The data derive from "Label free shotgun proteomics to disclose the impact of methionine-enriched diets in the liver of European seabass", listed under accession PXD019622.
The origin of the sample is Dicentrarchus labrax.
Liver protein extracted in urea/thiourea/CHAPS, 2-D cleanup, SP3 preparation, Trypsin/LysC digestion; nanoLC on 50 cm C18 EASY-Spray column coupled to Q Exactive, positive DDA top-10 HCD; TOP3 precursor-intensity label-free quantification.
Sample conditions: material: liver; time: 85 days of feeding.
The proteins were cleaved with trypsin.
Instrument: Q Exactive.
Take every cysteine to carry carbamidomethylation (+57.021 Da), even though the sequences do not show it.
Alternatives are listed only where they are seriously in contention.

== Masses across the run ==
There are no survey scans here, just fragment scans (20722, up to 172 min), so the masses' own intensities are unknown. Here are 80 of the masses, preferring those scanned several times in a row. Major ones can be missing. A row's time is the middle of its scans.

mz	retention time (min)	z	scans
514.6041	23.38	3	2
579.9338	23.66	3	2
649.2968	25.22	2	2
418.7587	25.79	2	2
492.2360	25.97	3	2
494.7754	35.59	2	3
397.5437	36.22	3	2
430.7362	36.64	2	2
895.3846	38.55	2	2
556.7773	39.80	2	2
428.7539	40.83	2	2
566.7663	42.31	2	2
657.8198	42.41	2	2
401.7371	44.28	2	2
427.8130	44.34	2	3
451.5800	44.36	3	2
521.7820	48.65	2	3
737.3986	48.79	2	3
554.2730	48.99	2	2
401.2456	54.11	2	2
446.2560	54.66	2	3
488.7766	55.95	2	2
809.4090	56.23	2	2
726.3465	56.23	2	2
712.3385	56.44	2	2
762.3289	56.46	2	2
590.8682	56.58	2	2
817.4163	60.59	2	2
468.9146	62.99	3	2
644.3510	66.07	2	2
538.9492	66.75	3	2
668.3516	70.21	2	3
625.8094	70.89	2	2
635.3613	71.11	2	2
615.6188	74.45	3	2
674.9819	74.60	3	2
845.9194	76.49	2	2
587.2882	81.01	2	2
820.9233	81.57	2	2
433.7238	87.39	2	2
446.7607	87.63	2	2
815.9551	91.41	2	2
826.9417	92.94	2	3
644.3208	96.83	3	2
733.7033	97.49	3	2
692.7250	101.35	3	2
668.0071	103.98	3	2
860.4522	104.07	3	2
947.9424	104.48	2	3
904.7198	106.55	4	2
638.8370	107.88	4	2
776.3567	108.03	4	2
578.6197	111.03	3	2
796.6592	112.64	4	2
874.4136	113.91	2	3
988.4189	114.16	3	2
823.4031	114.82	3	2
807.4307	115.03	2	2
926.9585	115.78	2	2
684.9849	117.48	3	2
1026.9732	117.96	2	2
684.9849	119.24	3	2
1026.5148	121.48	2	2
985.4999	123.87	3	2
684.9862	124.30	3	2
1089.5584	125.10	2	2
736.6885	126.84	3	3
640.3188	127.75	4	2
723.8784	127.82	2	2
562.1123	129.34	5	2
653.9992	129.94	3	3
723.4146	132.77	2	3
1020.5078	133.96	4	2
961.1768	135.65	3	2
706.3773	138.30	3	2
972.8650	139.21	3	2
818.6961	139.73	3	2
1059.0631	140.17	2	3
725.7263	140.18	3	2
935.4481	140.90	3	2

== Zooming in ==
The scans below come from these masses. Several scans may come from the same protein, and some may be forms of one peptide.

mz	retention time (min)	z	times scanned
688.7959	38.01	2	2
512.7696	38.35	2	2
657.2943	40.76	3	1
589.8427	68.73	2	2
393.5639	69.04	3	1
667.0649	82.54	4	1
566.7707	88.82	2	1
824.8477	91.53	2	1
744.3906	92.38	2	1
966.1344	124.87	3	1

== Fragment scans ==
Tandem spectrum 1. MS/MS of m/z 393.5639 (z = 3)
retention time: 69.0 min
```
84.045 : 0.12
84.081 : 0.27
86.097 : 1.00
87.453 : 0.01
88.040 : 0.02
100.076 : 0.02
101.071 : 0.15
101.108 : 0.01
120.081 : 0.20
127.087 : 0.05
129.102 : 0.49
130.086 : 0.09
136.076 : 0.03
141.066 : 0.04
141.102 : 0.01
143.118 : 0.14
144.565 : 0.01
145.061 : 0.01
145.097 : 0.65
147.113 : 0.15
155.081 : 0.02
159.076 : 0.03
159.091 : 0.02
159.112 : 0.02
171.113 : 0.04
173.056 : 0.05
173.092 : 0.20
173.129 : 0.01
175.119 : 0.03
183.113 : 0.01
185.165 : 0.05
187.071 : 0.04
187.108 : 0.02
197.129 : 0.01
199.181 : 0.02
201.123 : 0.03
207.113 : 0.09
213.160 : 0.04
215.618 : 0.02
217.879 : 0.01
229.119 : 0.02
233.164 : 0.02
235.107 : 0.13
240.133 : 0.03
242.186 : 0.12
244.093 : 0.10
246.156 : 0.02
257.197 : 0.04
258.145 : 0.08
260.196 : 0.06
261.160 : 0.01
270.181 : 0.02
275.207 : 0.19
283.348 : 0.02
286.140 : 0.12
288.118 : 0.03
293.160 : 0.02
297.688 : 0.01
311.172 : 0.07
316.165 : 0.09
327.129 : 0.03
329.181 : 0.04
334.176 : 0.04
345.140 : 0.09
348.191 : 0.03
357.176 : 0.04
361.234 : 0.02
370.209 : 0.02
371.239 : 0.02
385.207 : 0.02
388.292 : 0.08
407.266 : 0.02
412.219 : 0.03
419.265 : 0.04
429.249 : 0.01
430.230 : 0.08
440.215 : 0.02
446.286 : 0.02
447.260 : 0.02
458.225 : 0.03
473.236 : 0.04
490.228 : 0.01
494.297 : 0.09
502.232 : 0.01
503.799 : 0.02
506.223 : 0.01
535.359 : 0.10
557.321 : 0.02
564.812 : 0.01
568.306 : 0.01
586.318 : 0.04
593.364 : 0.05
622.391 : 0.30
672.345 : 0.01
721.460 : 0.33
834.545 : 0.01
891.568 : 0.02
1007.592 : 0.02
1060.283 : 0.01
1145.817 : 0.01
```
Interpretation: TADGIVSFLKK
Probability correct: 99%
From: Protein disulfide-isomerase (pdia3, A0A8C4DMZ4)
Peak annotations: imm. K-NH3 = 84.081 | imm. L/I = 86.097 | imm. D = 88.040 | imm. K = 101.108 | imm. F = 120.081 | y1-H2O+ = 129.102 | y1-NH3+ = 130.086 | internal GI-CO = 143.118 | internal DG-CO = 145.061 | a2+ = 145.097 | y1+ = 147.113 | b2-H2O+ = 155.081 | internal AD-CO = 159.076 | internal VS-CO = 159.112 | internal GI = 171.113 | internal DG = 173.056 | b2+ = 173.092 | internal IV-CO = 185.165 | internal AD = 187.071 | internal VS = 187.108 | internal SF-CO = 207.113 | internal IV = 213.160 | internal FL-CO = 233.164 | internal SF = 235.107 | internal LK = 242.186 | internal ADG = 244.093 | y2-H2O+ = 257.197 | internal FL = 261.160 | internal GIV = 270.181 | y2+ = 275.207 | internal DGI = 286.140 | b3+ = 288.118 | internal VSF-H2O = 316.165 | b4-H2O+ = 327.129 | internal VSF = 334.176 | b4+ = 345.140 | internal SFL = 348.191 | internal ADGI = 357.176 | y6++ = 361.234 | internal DGIV = 385.207 | y3+ = 388.292 | a5+ = 430.230 | b5-H2O+ = 440.215 | y8++ = 446.286 | internal IVSF = 447.260 | b5+ = 458.225 | y9++ = 503.799 | y4+ = 535.359 | y5+ = 622.391 | y6+ = 721.460 | y7+ = 834.545 | y8+ = 891.568

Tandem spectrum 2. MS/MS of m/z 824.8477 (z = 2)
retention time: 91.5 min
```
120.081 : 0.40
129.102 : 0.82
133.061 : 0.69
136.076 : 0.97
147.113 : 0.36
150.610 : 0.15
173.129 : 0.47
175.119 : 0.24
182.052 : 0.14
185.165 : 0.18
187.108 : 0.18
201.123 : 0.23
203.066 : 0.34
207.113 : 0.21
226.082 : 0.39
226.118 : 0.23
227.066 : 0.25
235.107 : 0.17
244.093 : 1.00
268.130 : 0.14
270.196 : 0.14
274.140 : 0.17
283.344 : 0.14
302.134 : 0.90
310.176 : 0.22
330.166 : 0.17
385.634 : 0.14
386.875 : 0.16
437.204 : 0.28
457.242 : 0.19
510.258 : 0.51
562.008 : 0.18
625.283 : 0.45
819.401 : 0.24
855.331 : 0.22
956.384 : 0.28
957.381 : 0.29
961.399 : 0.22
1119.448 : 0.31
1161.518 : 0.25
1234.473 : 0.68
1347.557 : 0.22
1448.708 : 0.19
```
Interpretation: SDVLDYTDDDFESK
Probability correct: 99%
From: Protein disulfide-isomerase (pdia3, A0A8C4DMZ4)
Peak annotations: imm. F = 120.081 | y1-H2O+ = 129.102 | imm. Y = 136.076 | y1+ = 147.113 | b2+ = 203.066 | a3+ = 274.140 | b3+ = 302.134 | y4+ = 510.258 | y5+ = 625.283 | y7+ = 855.331 | y8+ = 956.384 | y8+ iso1 = 957.381 | y9+ = 1119.448 | y10+ = 1234.473 | y11+ = 1347.557

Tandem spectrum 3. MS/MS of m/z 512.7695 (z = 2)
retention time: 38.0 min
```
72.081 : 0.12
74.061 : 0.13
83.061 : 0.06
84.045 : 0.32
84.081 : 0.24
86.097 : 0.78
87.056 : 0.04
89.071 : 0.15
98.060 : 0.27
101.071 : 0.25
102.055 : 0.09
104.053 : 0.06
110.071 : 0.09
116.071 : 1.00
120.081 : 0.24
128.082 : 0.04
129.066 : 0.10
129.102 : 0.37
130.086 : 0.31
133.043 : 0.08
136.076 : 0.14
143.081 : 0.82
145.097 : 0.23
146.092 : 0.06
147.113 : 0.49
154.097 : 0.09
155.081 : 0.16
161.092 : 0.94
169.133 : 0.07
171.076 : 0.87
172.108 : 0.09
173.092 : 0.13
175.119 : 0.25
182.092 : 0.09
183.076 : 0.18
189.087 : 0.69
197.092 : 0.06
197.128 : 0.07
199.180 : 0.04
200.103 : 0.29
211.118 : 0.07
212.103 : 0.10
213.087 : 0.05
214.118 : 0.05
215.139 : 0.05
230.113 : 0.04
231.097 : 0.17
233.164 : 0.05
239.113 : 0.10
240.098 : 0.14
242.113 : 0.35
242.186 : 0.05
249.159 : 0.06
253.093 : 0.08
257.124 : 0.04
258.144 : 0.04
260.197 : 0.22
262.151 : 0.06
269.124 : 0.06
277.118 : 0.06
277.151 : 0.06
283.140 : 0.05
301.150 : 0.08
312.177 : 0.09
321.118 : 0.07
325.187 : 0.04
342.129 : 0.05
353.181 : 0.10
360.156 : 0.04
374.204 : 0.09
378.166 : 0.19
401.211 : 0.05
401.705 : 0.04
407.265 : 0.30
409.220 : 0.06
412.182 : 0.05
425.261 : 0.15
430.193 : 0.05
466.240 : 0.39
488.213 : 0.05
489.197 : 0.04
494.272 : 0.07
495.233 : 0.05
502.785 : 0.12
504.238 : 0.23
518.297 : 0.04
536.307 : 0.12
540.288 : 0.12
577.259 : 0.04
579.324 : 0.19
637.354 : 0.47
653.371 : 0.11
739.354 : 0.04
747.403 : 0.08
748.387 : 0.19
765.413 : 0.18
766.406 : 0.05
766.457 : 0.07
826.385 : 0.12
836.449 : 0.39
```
Interpretation: STAQTEFLK
Probability correct: 99%
From: Protein disulfide-isomerase (pdia3, A0A8C4DMZ4)
Peak annotations: imm. T = 74.061 | imm. E-H2O = 84.045 | imm. K-NH3 = 84.081 | imm. L/I = 86.097 | imm. Q = 101.071 | imm. E = 102.055 | imm. F = 120.081 | y1-H2O+ = 129.102 | y1-NH3+ = 130.086 | y1+ = 147.113 | a2+ = 161.092 | b2-H2O+ = 171.076 | b2+ = 189.087 | b3-H2O+ = 242.113 | y2-H2O+ = 242.186 | y2+ = 260.197 | internal TAQ-H2O = 283.140 | internal TAQ = 301.150 | internal TEF-H2O = 360.156 | y6-H2O++ = 374.204 | internal TEF = 378.166 | y3+ = 407.265 | internal AQTE = 430.193 | y4-H2O+ = 518.297 | y4+ = 536.307 | y5+ = 637.354 | y6-H2O+ = 747.403 | y6-NH3+ = 748.387 | y6+ = 765.413 | y7+ = 836.449
Another precursor seems to contribute: QASCLGFSR, charge 2, m/z 513.25; its peaks: y1+ = 175.119 | b2+ = 200.103 | y2+ = 262.151 | y3+ = 409.220 | y4+ = 466.240 | y5+ = 579.324 | y6+ = 739.354 | y7+ = 826.385

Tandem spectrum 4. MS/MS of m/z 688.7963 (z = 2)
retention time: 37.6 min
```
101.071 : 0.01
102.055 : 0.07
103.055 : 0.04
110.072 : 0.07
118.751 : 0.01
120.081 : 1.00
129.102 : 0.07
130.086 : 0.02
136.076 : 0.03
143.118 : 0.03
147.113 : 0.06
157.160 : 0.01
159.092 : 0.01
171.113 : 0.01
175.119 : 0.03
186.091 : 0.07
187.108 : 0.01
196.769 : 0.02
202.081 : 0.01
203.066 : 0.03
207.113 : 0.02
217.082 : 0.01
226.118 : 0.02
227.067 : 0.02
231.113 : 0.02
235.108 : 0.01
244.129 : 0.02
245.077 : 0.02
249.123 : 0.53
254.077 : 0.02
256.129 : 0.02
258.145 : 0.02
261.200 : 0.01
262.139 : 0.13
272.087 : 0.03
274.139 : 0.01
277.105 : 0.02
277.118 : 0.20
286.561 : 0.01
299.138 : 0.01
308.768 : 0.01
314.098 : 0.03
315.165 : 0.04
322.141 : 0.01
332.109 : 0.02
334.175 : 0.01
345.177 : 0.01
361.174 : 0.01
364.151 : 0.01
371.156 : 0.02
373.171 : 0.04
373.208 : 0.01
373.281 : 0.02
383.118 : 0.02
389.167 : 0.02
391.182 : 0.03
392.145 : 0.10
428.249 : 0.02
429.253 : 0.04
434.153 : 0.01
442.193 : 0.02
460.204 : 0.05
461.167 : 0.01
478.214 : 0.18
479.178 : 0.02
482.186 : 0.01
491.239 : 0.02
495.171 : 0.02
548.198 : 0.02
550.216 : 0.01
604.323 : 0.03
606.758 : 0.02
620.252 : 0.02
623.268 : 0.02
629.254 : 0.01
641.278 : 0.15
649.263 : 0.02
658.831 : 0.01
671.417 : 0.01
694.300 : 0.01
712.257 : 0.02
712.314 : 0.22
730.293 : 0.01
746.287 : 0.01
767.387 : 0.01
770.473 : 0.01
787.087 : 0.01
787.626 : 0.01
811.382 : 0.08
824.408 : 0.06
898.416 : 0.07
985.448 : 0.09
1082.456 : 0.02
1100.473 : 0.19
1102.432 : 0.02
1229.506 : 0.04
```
Interpretation: FEDSSVAYSEDK
Probability correct: 99%
From: Protein disulfide-isomerase (pdia3, A0A8C4DMZ4)
Peak annotations: imm. E = 102.055 | imm. F = 120.081 | y1-H2O+ = 129.102 | y1-NH3+ = 130.086 | imm. Y = 136.076 | internal VA-CO = 143.118 | y1+ = 147.113 | internal VA = 171.113 | internal SV = 187.108 | internal DS = 203.066 | internal AY-CO = 207.113 | internal SE = 217.082 | internal ED-H2O = 227.067 | internal AY = 235.108 | y2-H2O+ = 244.129 | internal ED = 245.077 | a2+ = 249.123 | internal SSV-H2O = 256.129 | internal SVA = 258.145 | y2+ = 262.139 | internal SSV = 274.139 | b2+ = 277.118 | internal EDS-H2O = 314.098 | internal AYS = 322.141 | internal EDS = 332.109 | internal VAY = 334.175 | internal SSVA = 345.177 | a3+ = 364.151 | y3-H2O+ = 373.171 | internal DSSV = 389.167 | y3+ = 391.182 | b3+ = 392.145 | y4-H2O+ = 460.204 | b4-H2O+ = 461.167 | y4+ = 478.214 | b4+ = 479.178 | internal YSED = 495.171 | b5-H2O+ = 548.198 | y5-H2O+ = 623.268 | y5+ = 641.278 | y6-H2O+ = 694.300 | y6+ = 712.314 | y7+ = 811.382 | y8+ = 898.416 | y9+ = 985.448 | y10-H2O+ = 1082.456 | y10+ = 1100.473 | y11+ = 1229.506

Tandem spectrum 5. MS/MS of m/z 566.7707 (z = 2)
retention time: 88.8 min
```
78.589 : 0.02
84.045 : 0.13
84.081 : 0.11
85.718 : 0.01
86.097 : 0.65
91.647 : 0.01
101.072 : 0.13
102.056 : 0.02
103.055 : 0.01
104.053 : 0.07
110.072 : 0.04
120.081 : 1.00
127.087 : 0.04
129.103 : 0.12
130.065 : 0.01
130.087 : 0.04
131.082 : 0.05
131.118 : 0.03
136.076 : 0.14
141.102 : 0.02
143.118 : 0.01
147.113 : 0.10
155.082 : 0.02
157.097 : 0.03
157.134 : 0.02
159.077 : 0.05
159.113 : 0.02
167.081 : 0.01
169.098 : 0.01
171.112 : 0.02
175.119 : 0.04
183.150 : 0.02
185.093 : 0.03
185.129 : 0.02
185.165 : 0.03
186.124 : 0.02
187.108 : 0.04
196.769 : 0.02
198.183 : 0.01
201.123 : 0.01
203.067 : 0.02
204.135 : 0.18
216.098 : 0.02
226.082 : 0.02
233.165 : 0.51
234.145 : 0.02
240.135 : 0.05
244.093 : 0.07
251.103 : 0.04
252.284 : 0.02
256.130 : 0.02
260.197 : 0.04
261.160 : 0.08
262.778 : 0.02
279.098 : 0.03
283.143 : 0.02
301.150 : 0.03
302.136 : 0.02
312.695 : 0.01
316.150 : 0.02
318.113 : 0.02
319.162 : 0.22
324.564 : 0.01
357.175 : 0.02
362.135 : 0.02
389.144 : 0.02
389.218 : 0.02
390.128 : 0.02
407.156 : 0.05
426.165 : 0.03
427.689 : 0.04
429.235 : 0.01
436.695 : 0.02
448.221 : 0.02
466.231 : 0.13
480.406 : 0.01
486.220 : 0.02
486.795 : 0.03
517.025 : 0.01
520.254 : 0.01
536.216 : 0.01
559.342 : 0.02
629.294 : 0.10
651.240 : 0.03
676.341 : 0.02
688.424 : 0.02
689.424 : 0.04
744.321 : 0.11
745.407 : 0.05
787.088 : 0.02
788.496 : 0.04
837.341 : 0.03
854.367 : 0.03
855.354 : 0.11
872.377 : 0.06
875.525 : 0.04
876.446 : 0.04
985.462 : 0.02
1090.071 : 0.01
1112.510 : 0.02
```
Interpretation: FLQDYFDGK
Probability correct: 99%
From: Protein disulfide-isomerase (pdia3, A0A8C4DMZ4)
Peak annotations: imm. Q-NH3 = 84.045 | imm. K-NH3 = 84.081 | imm. L/I = 86.097 | imm. Q = 101.072 | imm. F = 120.081 | y1-H2O+ = 129.103 | y1-NH3+ = 130.087 | imm. Y = 136.076 | y1+ = 147.113 | y2-H2O+ = 186.124 | y2-NH3+ = 187.108 | y2+ = 204.135 | internal QD-CO = 216.098 | a2+ = 233.165 | internal QD = 244.093 | internal DY-CO = 251.103 | b2+ = 261.160 | internal DY = 279.098 | y3-H2O+ = 301.150 | y3-NH3+ = 302.136 | y3+ = 319.162 | internal LQD = 357.175 | b3+ = 389.218 | internal QDY = 407.156 | internal DYF = 426.165 | y7-H2O++ = 427.689 | y7++ = 436.695 | y4-H2O+ = 448.221 | y4+ = 466.231 | y5+ = 629.294 | y6+ = 744.321 | y7-H2O+ = 854.367 | y7-NH3+ = 855.354 | y7+ = 872.377 | y8+ = 985.462

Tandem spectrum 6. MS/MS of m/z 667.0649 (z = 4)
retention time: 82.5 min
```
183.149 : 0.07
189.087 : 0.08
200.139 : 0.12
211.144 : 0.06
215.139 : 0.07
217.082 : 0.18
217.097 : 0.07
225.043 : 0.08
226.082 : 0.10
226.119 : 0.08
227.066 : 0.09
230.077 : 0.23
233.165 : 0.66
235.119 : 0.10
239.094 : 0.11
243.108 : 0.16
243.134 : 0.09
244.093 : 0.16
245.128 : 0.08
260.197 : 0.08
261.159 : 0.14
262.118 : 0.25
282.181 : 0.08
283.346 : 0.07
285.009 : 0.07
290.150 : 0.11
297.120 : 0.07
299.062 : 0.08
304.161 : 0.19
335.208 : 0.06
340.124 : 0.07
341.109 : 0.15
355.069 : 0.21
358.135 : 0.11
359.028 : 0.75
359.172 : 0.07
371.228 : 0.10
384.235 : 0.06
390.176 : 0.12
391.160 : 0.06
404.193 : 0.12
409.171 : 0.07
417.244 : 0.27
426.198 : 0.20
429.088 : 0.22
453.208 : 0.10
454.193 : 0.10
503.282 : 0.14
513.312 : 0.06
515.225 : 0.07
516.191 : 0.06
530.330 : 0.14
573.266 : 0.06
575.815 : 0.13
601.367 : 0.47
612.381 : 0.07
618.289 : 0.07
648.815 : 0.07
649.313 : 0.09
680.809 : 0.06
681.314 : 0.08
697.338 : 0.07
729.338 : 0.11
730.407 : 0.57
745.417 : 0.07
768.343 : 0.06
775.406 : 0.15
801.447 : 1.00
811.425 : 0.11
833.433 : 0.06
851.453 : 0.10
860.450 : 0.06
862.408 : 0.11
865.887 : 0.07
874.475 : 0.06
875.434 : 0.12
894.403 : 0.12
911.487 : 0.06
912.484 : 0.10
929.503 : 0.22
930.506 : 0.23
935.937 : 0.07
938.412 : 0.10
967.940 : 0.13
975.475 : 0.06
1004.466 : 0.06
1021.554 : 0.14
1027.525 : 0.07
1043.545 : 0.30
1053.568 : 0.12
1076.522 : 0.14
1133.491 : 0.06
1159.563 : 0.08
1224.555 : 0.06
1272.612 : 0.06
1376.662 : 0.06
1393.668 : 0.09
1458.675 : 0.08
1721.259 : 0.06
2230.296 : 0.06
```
Interpretation: FIQDNIFGICPHM[Oxidation]TDDNKDQLK
Probability correct: 99%
From: Protein disulfide-isomerase (pdia3, A0A8C4DMZ4)
Peak annotations: a2+ = 233.165 | y2+ = 260.197 | b2+ = 261.159 | y3-NH3+ = 371.228 | y4+ = 503.282 | b5+ = 618.289 | y11-CH4SO++ = 648.815 | y11-CH4SO++ iso1 = 649.313 | y11++ = 680.809 | y11++ iso1 = 681.314 | y12-CH4SO++ = 697.338 | y12++ = 729.338 | y6+ = 745.417 | y7+ = 860.450 | y15-CH4SO++ = 862.408 | y14++ = 865.887 | y15++ = 894.403 | y16-CH4SO++ = 935.937 | y16++ = 967.940 | y8+ = 975.475 | y9+ = 1076.522 | y10-CH4SO+ = 1159.563 | y12-CH4SO+ = 1393.668
Another precursor seems to contribute: AAFNQAEALIER, charge 2, m/z 666.85; its peaks: b3+ = 290.150 | y2+ = 304.161 | b4+ = 404.193 | y3+ = 417.244 | y4+ = 530.330 | y5+ = 601.367 | y6+ = 730.407 | y7+ = 801.447 | y8+ = 929.503 | y9+ = 1043.545

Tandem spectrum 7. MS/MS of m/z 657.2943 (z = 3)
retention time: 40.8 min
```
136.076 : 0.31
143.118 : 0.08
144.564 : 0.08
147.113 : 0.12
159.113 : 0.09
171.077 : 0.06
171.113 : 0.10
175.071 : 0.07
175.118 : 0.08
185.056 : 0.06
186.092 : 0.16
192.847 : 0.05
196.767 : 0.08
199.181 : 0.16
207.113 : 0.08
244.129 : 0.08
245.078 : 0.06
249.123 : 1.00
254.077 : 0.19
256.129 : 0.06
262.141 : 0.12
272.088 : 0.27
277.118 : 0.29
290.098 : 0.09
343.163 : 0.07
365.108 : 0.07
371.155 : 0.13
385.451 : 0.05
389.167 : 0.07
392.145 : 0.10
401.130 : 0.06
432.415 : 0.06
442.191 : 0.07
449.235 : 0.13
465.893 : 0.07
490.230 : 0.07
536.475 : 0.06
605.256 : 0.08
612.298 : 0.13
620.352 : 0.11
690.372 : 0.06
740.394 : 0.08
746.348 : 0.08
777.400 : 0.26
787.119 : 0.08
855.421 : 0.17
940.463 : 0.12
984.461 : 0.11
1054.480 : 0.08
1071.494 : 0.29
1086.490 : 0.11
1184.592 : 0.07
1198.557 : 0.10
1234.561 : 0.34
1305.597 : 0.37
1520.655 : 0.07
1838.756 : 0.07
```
Compared with scan 4, the neutral mass is about 593.28 Da heavier. Recurring here: scan 4's b2+, b3+ and y1+. Shifted by that mass: scan 4's y2+ to 855.421 (y7+ here), y3+ to 984.461 (y8+ here), y4+ to 1071.494 (y9+ here), y5+ to 1234.561 (y10+ here), y6+ to 1305.597 (y11+ here).
Interpretation: FEDSSVAYSEDKYTSNK
Probability correct: 99%
From: Protein disulfide-isomerase (pdia3, A0A8C4DMZ4)
Peak annotations: imm. Y = 136.076 | internal VA-CO = 143.118 | y1+ = 147.113 | internal VA = 171.113 | internal SS = 175.071 | y2-NH3+ = 244.129 | internal ED = 245.078 | a2+ = 249.123 | internal DSS-H2O = 272.088 | b2+ = 277.118 | internal DSS = 290.098 | internal DSSV = 389.167 | b3+ = 392.145 | y4+ = 449.235 | y5+ = 612.298 | y6+ = 740.394 | y13++ = 746.348 | y7+ = 855.421 | y8+ = 984.461 | y9+ = 1071.494 | y10+ = 1234.561 | y11+ = 1305.597

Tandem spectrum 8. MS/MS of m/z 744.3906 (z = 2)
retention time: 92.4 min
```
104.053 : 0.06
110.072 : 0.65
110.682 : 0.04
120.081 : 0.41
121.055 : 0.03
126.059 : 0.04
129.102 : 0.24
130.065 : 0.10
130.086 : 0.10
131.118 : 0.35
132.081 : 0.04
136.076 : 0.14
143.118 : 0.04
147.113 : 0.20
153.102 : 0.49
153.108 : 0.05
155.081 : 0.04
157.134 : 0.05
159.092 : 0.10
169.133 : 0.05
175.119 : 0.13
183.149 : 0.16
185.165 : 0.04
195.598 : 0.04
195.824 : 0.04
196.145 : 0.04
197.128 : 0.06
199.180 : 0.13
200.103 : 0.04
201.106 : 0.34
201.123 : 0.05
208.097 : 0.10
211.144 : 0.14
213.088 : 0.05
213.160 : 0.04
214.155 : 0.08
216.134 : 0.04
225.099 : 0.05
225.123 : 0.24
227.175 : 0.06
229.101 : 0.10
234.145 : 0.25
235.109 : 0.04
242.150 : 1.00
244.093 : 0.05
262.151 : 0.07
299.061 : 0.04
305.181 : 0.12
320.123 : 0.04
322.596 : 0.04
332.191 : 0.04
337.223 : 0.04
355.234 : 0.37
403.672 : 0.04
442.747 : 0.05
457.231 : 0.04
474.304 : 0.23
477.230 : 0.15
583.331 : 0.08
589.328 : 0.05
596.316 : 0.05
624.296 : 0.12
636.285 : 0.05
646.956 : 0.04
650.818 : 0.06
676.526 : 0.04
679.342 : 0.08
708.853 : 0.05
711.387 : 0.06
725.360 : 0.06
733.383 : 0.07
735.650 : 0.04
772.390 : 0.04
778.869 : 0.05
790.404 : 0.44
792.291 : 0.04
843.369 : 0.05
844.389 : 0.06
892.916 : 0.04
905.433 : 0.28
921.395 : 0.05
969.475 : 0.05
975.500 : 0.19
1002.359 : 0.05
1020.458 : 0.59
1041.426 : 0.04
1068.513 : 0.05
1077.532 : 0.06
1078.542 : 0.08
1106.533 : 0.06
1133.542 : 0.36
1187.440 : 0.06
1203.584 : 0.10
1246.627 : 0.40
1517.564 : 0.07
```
Interpretation: LQLLDDGGSDLVSR
Probability correct: 99%
From: TBC1 domain family member 15 (A0A8C4I7T9)
Peak annotations: y1+ = 175.119 | a2+ = 214.155 | b2-NH3+ = 225.123 | b2+ = 242.150 | y2+ = 262.151 | b3-H2O+ = 337.223 | b3+ = 355.234 | internal LLDD = 457.231 | y4+ = 474.304 | y5+ = 589.328 | y7+ = 733.383 | y8-H2O+ = 772.390 | y8+ = 790.404 | y9+ = 905.433 | y10+ = 1020.458 | y11+ = 1133.542 | y12+ = 1246.627

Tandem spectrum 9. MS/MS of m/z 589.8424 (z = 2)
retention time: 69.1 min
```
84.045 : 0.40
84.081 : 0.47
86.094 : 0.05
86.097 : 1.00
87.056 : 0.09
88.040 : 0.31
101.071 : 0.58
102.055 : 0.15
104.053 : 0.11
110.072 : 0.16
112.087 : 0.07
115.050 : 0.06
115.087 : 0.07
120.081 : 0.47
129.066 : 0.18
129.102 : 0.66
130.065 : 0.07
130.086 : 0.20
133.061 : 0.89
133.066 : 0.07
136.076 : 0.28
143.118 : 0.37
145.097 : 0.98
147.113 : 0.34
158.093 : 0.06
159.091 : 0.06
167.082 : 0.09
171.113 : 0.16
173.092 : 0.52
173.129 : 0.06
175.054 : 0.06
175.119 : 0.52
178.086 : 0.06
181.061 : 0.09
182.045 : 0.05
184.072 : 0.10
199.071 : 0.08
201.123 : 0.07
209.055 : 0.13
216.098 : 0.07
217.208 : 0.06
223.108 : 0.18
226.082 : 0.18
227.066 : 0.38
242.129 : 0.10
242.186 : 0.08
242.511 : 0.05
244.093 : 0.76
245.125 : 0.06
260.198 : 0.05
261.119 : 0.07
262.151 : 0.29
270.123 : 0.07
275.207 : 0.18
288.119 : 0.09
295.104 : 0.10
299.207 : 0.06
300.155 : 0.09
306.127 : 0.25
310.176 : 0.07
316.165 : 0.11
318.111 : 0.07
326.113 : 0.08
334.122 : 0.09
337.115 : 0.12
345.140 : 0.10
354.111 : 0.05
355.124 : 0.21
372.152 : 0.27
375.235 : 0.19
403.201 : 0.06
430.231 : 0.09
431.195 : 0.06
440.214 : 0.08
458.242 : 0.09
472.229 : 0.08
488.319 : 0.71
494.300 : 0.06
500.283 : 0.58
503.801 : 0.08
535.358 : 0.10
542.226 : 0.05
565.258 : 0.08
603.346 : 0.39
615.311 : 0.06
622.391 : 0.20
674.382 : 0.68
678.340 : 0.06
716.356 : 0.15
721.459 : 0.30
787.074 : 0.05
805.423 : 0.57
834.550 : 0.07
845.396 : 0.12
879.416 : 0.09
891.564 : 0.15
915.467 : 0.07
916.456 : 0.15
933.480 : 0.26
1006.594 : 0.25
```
Same neutral mass as scan 1, at another charge and at about the same time. The peaks in common include that scan's y1+, y2+, y4+, y5+, y6+, y7+, y8+ and y9++.
Interpretation: TADGIVSFLKK
Probability correct: 99%
From: Protein disulfide-isomerase (pdia3, A0A8C4DMZ4)
Peak annotations: imm. K-NH3 = 84.081 | imm. L/I = 86.097 | imm. D = 88.040 | imm. F = 120.081 | y1-H2O+ = 129.102 | y1-NH3+ = 130.086 | a2+ = 145.097 | y1+ = 147.113 | b2+ = 173.092 | internal ADG = 244.093 | y2+ = 275.207 | b3+ = 288.119 | b4+ = 345.140 | b5-H2O+ = 440.214 | y9++ = 503.801 | y4+ = 535.358 | y5+ = 622.391 | y6+ = 721.459 | y7+ = 834.550 | y8+ = 891.564 | y9+ = 1006.594

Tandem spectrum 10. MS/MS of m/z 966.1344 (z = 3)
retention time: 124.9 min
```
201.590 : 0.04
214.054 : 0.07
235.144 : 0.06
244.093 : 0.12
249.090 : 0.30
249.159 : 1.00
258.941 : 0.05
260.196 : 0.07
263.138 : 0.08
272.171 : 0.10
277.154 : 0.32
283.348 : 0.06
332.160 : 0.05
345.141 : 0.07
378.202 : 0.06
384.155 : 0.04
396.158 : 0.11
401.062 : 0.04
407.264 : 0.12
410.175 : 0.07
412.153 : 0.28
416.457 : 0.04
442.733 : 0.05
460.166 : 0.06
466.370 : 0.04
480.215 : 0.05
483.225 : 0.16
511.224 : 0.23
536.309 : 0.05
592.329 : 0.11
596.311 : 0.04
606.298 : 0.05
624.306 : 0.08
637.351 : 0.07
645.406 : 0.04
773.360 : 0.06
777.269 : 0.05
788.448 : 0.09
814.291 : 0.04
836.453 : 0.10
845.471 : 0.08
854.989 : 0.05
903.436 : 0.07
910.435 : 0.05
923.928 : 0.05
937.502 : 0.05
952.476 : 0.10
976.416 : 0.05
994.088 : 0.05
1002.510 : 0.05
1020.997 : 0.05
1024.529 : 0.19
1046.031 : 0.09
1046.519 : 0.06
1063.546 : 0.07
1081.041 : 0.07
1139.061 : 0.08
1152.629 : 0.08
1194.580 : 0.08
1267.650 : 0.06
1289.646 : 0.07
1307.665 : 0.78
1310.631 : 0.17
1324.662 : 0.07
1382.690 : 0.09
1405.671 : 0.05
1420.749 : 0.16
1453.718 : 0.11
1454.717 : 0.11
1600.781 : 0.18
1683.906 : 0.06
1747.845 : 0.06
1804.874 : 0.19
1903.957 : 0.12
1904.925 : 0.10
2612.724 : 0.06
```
Relative to scan 3, the neutral mass is about 1871.86 Da heavier. The peaks in common include scan 3's y2+, y3+, y4+, y5+ and y7+.
Interpretation: YITDQDASVVGFFADDKSTAQTEFLK
Probability correct: 99%
From: Protein disulfide-isomerase (pdia3, A0A8C4DMZ4)
Peak annotations: a2+ = 249.159 | y2+ = 260.196 | b2+ = 277.154 | internal TDQ = 345.141 | b3+ = 378.202 | y3+ = 407.264 | internal TDQD = 460.166 | y4+ = 536.309 | y5+ = 637.351 | y7+ = 836.453 | y8+ = 937.502 | y17++ = 952.476 | b9-NH3+ = 976.416 | y9+ = 1024.529 | y20++ = 1081.041 | y10+ = 1152.629 | y11+ = 1267.650 | y24++ = 1310.631 | y12+ = 1382.690 | y13+ = 1453.718 | y13+ iso1 = 1454.717 | y14+ = 1600.781 | y15+ = 1747.845 | y16+ = 1804.874 | y17+ = 1903.957

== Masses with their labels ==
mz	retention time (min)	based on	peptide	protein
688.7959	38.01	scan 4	FEDSSVAYSEDK	pdia3
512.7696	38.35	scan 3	STAQTEFLK	pdia3
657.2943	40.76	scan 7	FEDSSVAYSEDKYTSNK	pdia3
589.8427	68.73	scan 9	TADGIVSFLKK	pdia3
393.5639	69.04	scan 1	TADGIVSFLKK	pdia3
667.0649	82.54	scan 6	FIQDNIFGICPHM[Oxidation]TDDNKDQLK	pdia3
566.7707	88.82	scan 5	FLQDYFDGK	pdia3
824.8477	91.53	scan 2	SDVLDYTDDDFESK	pdia3
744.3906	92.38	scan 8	LQLLDDGGSDLVSR	TBC1 domain family member 15 (A0A8C4I7T9)
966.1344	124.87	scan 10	YITDQDASVVGFFADDKSTAQTEFLK	pdia3

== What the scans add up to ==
- Scans 1, 2, 3, 4, 5, 6, 7, 9 and 10: 8 peptides of Protein disulfide-isomerase (pdia3, A0A8C4DMZ4). These scans cover residues 25-38, 117-127, 145-170, 212-228, 232-253 and 349-357 of its 508 residues.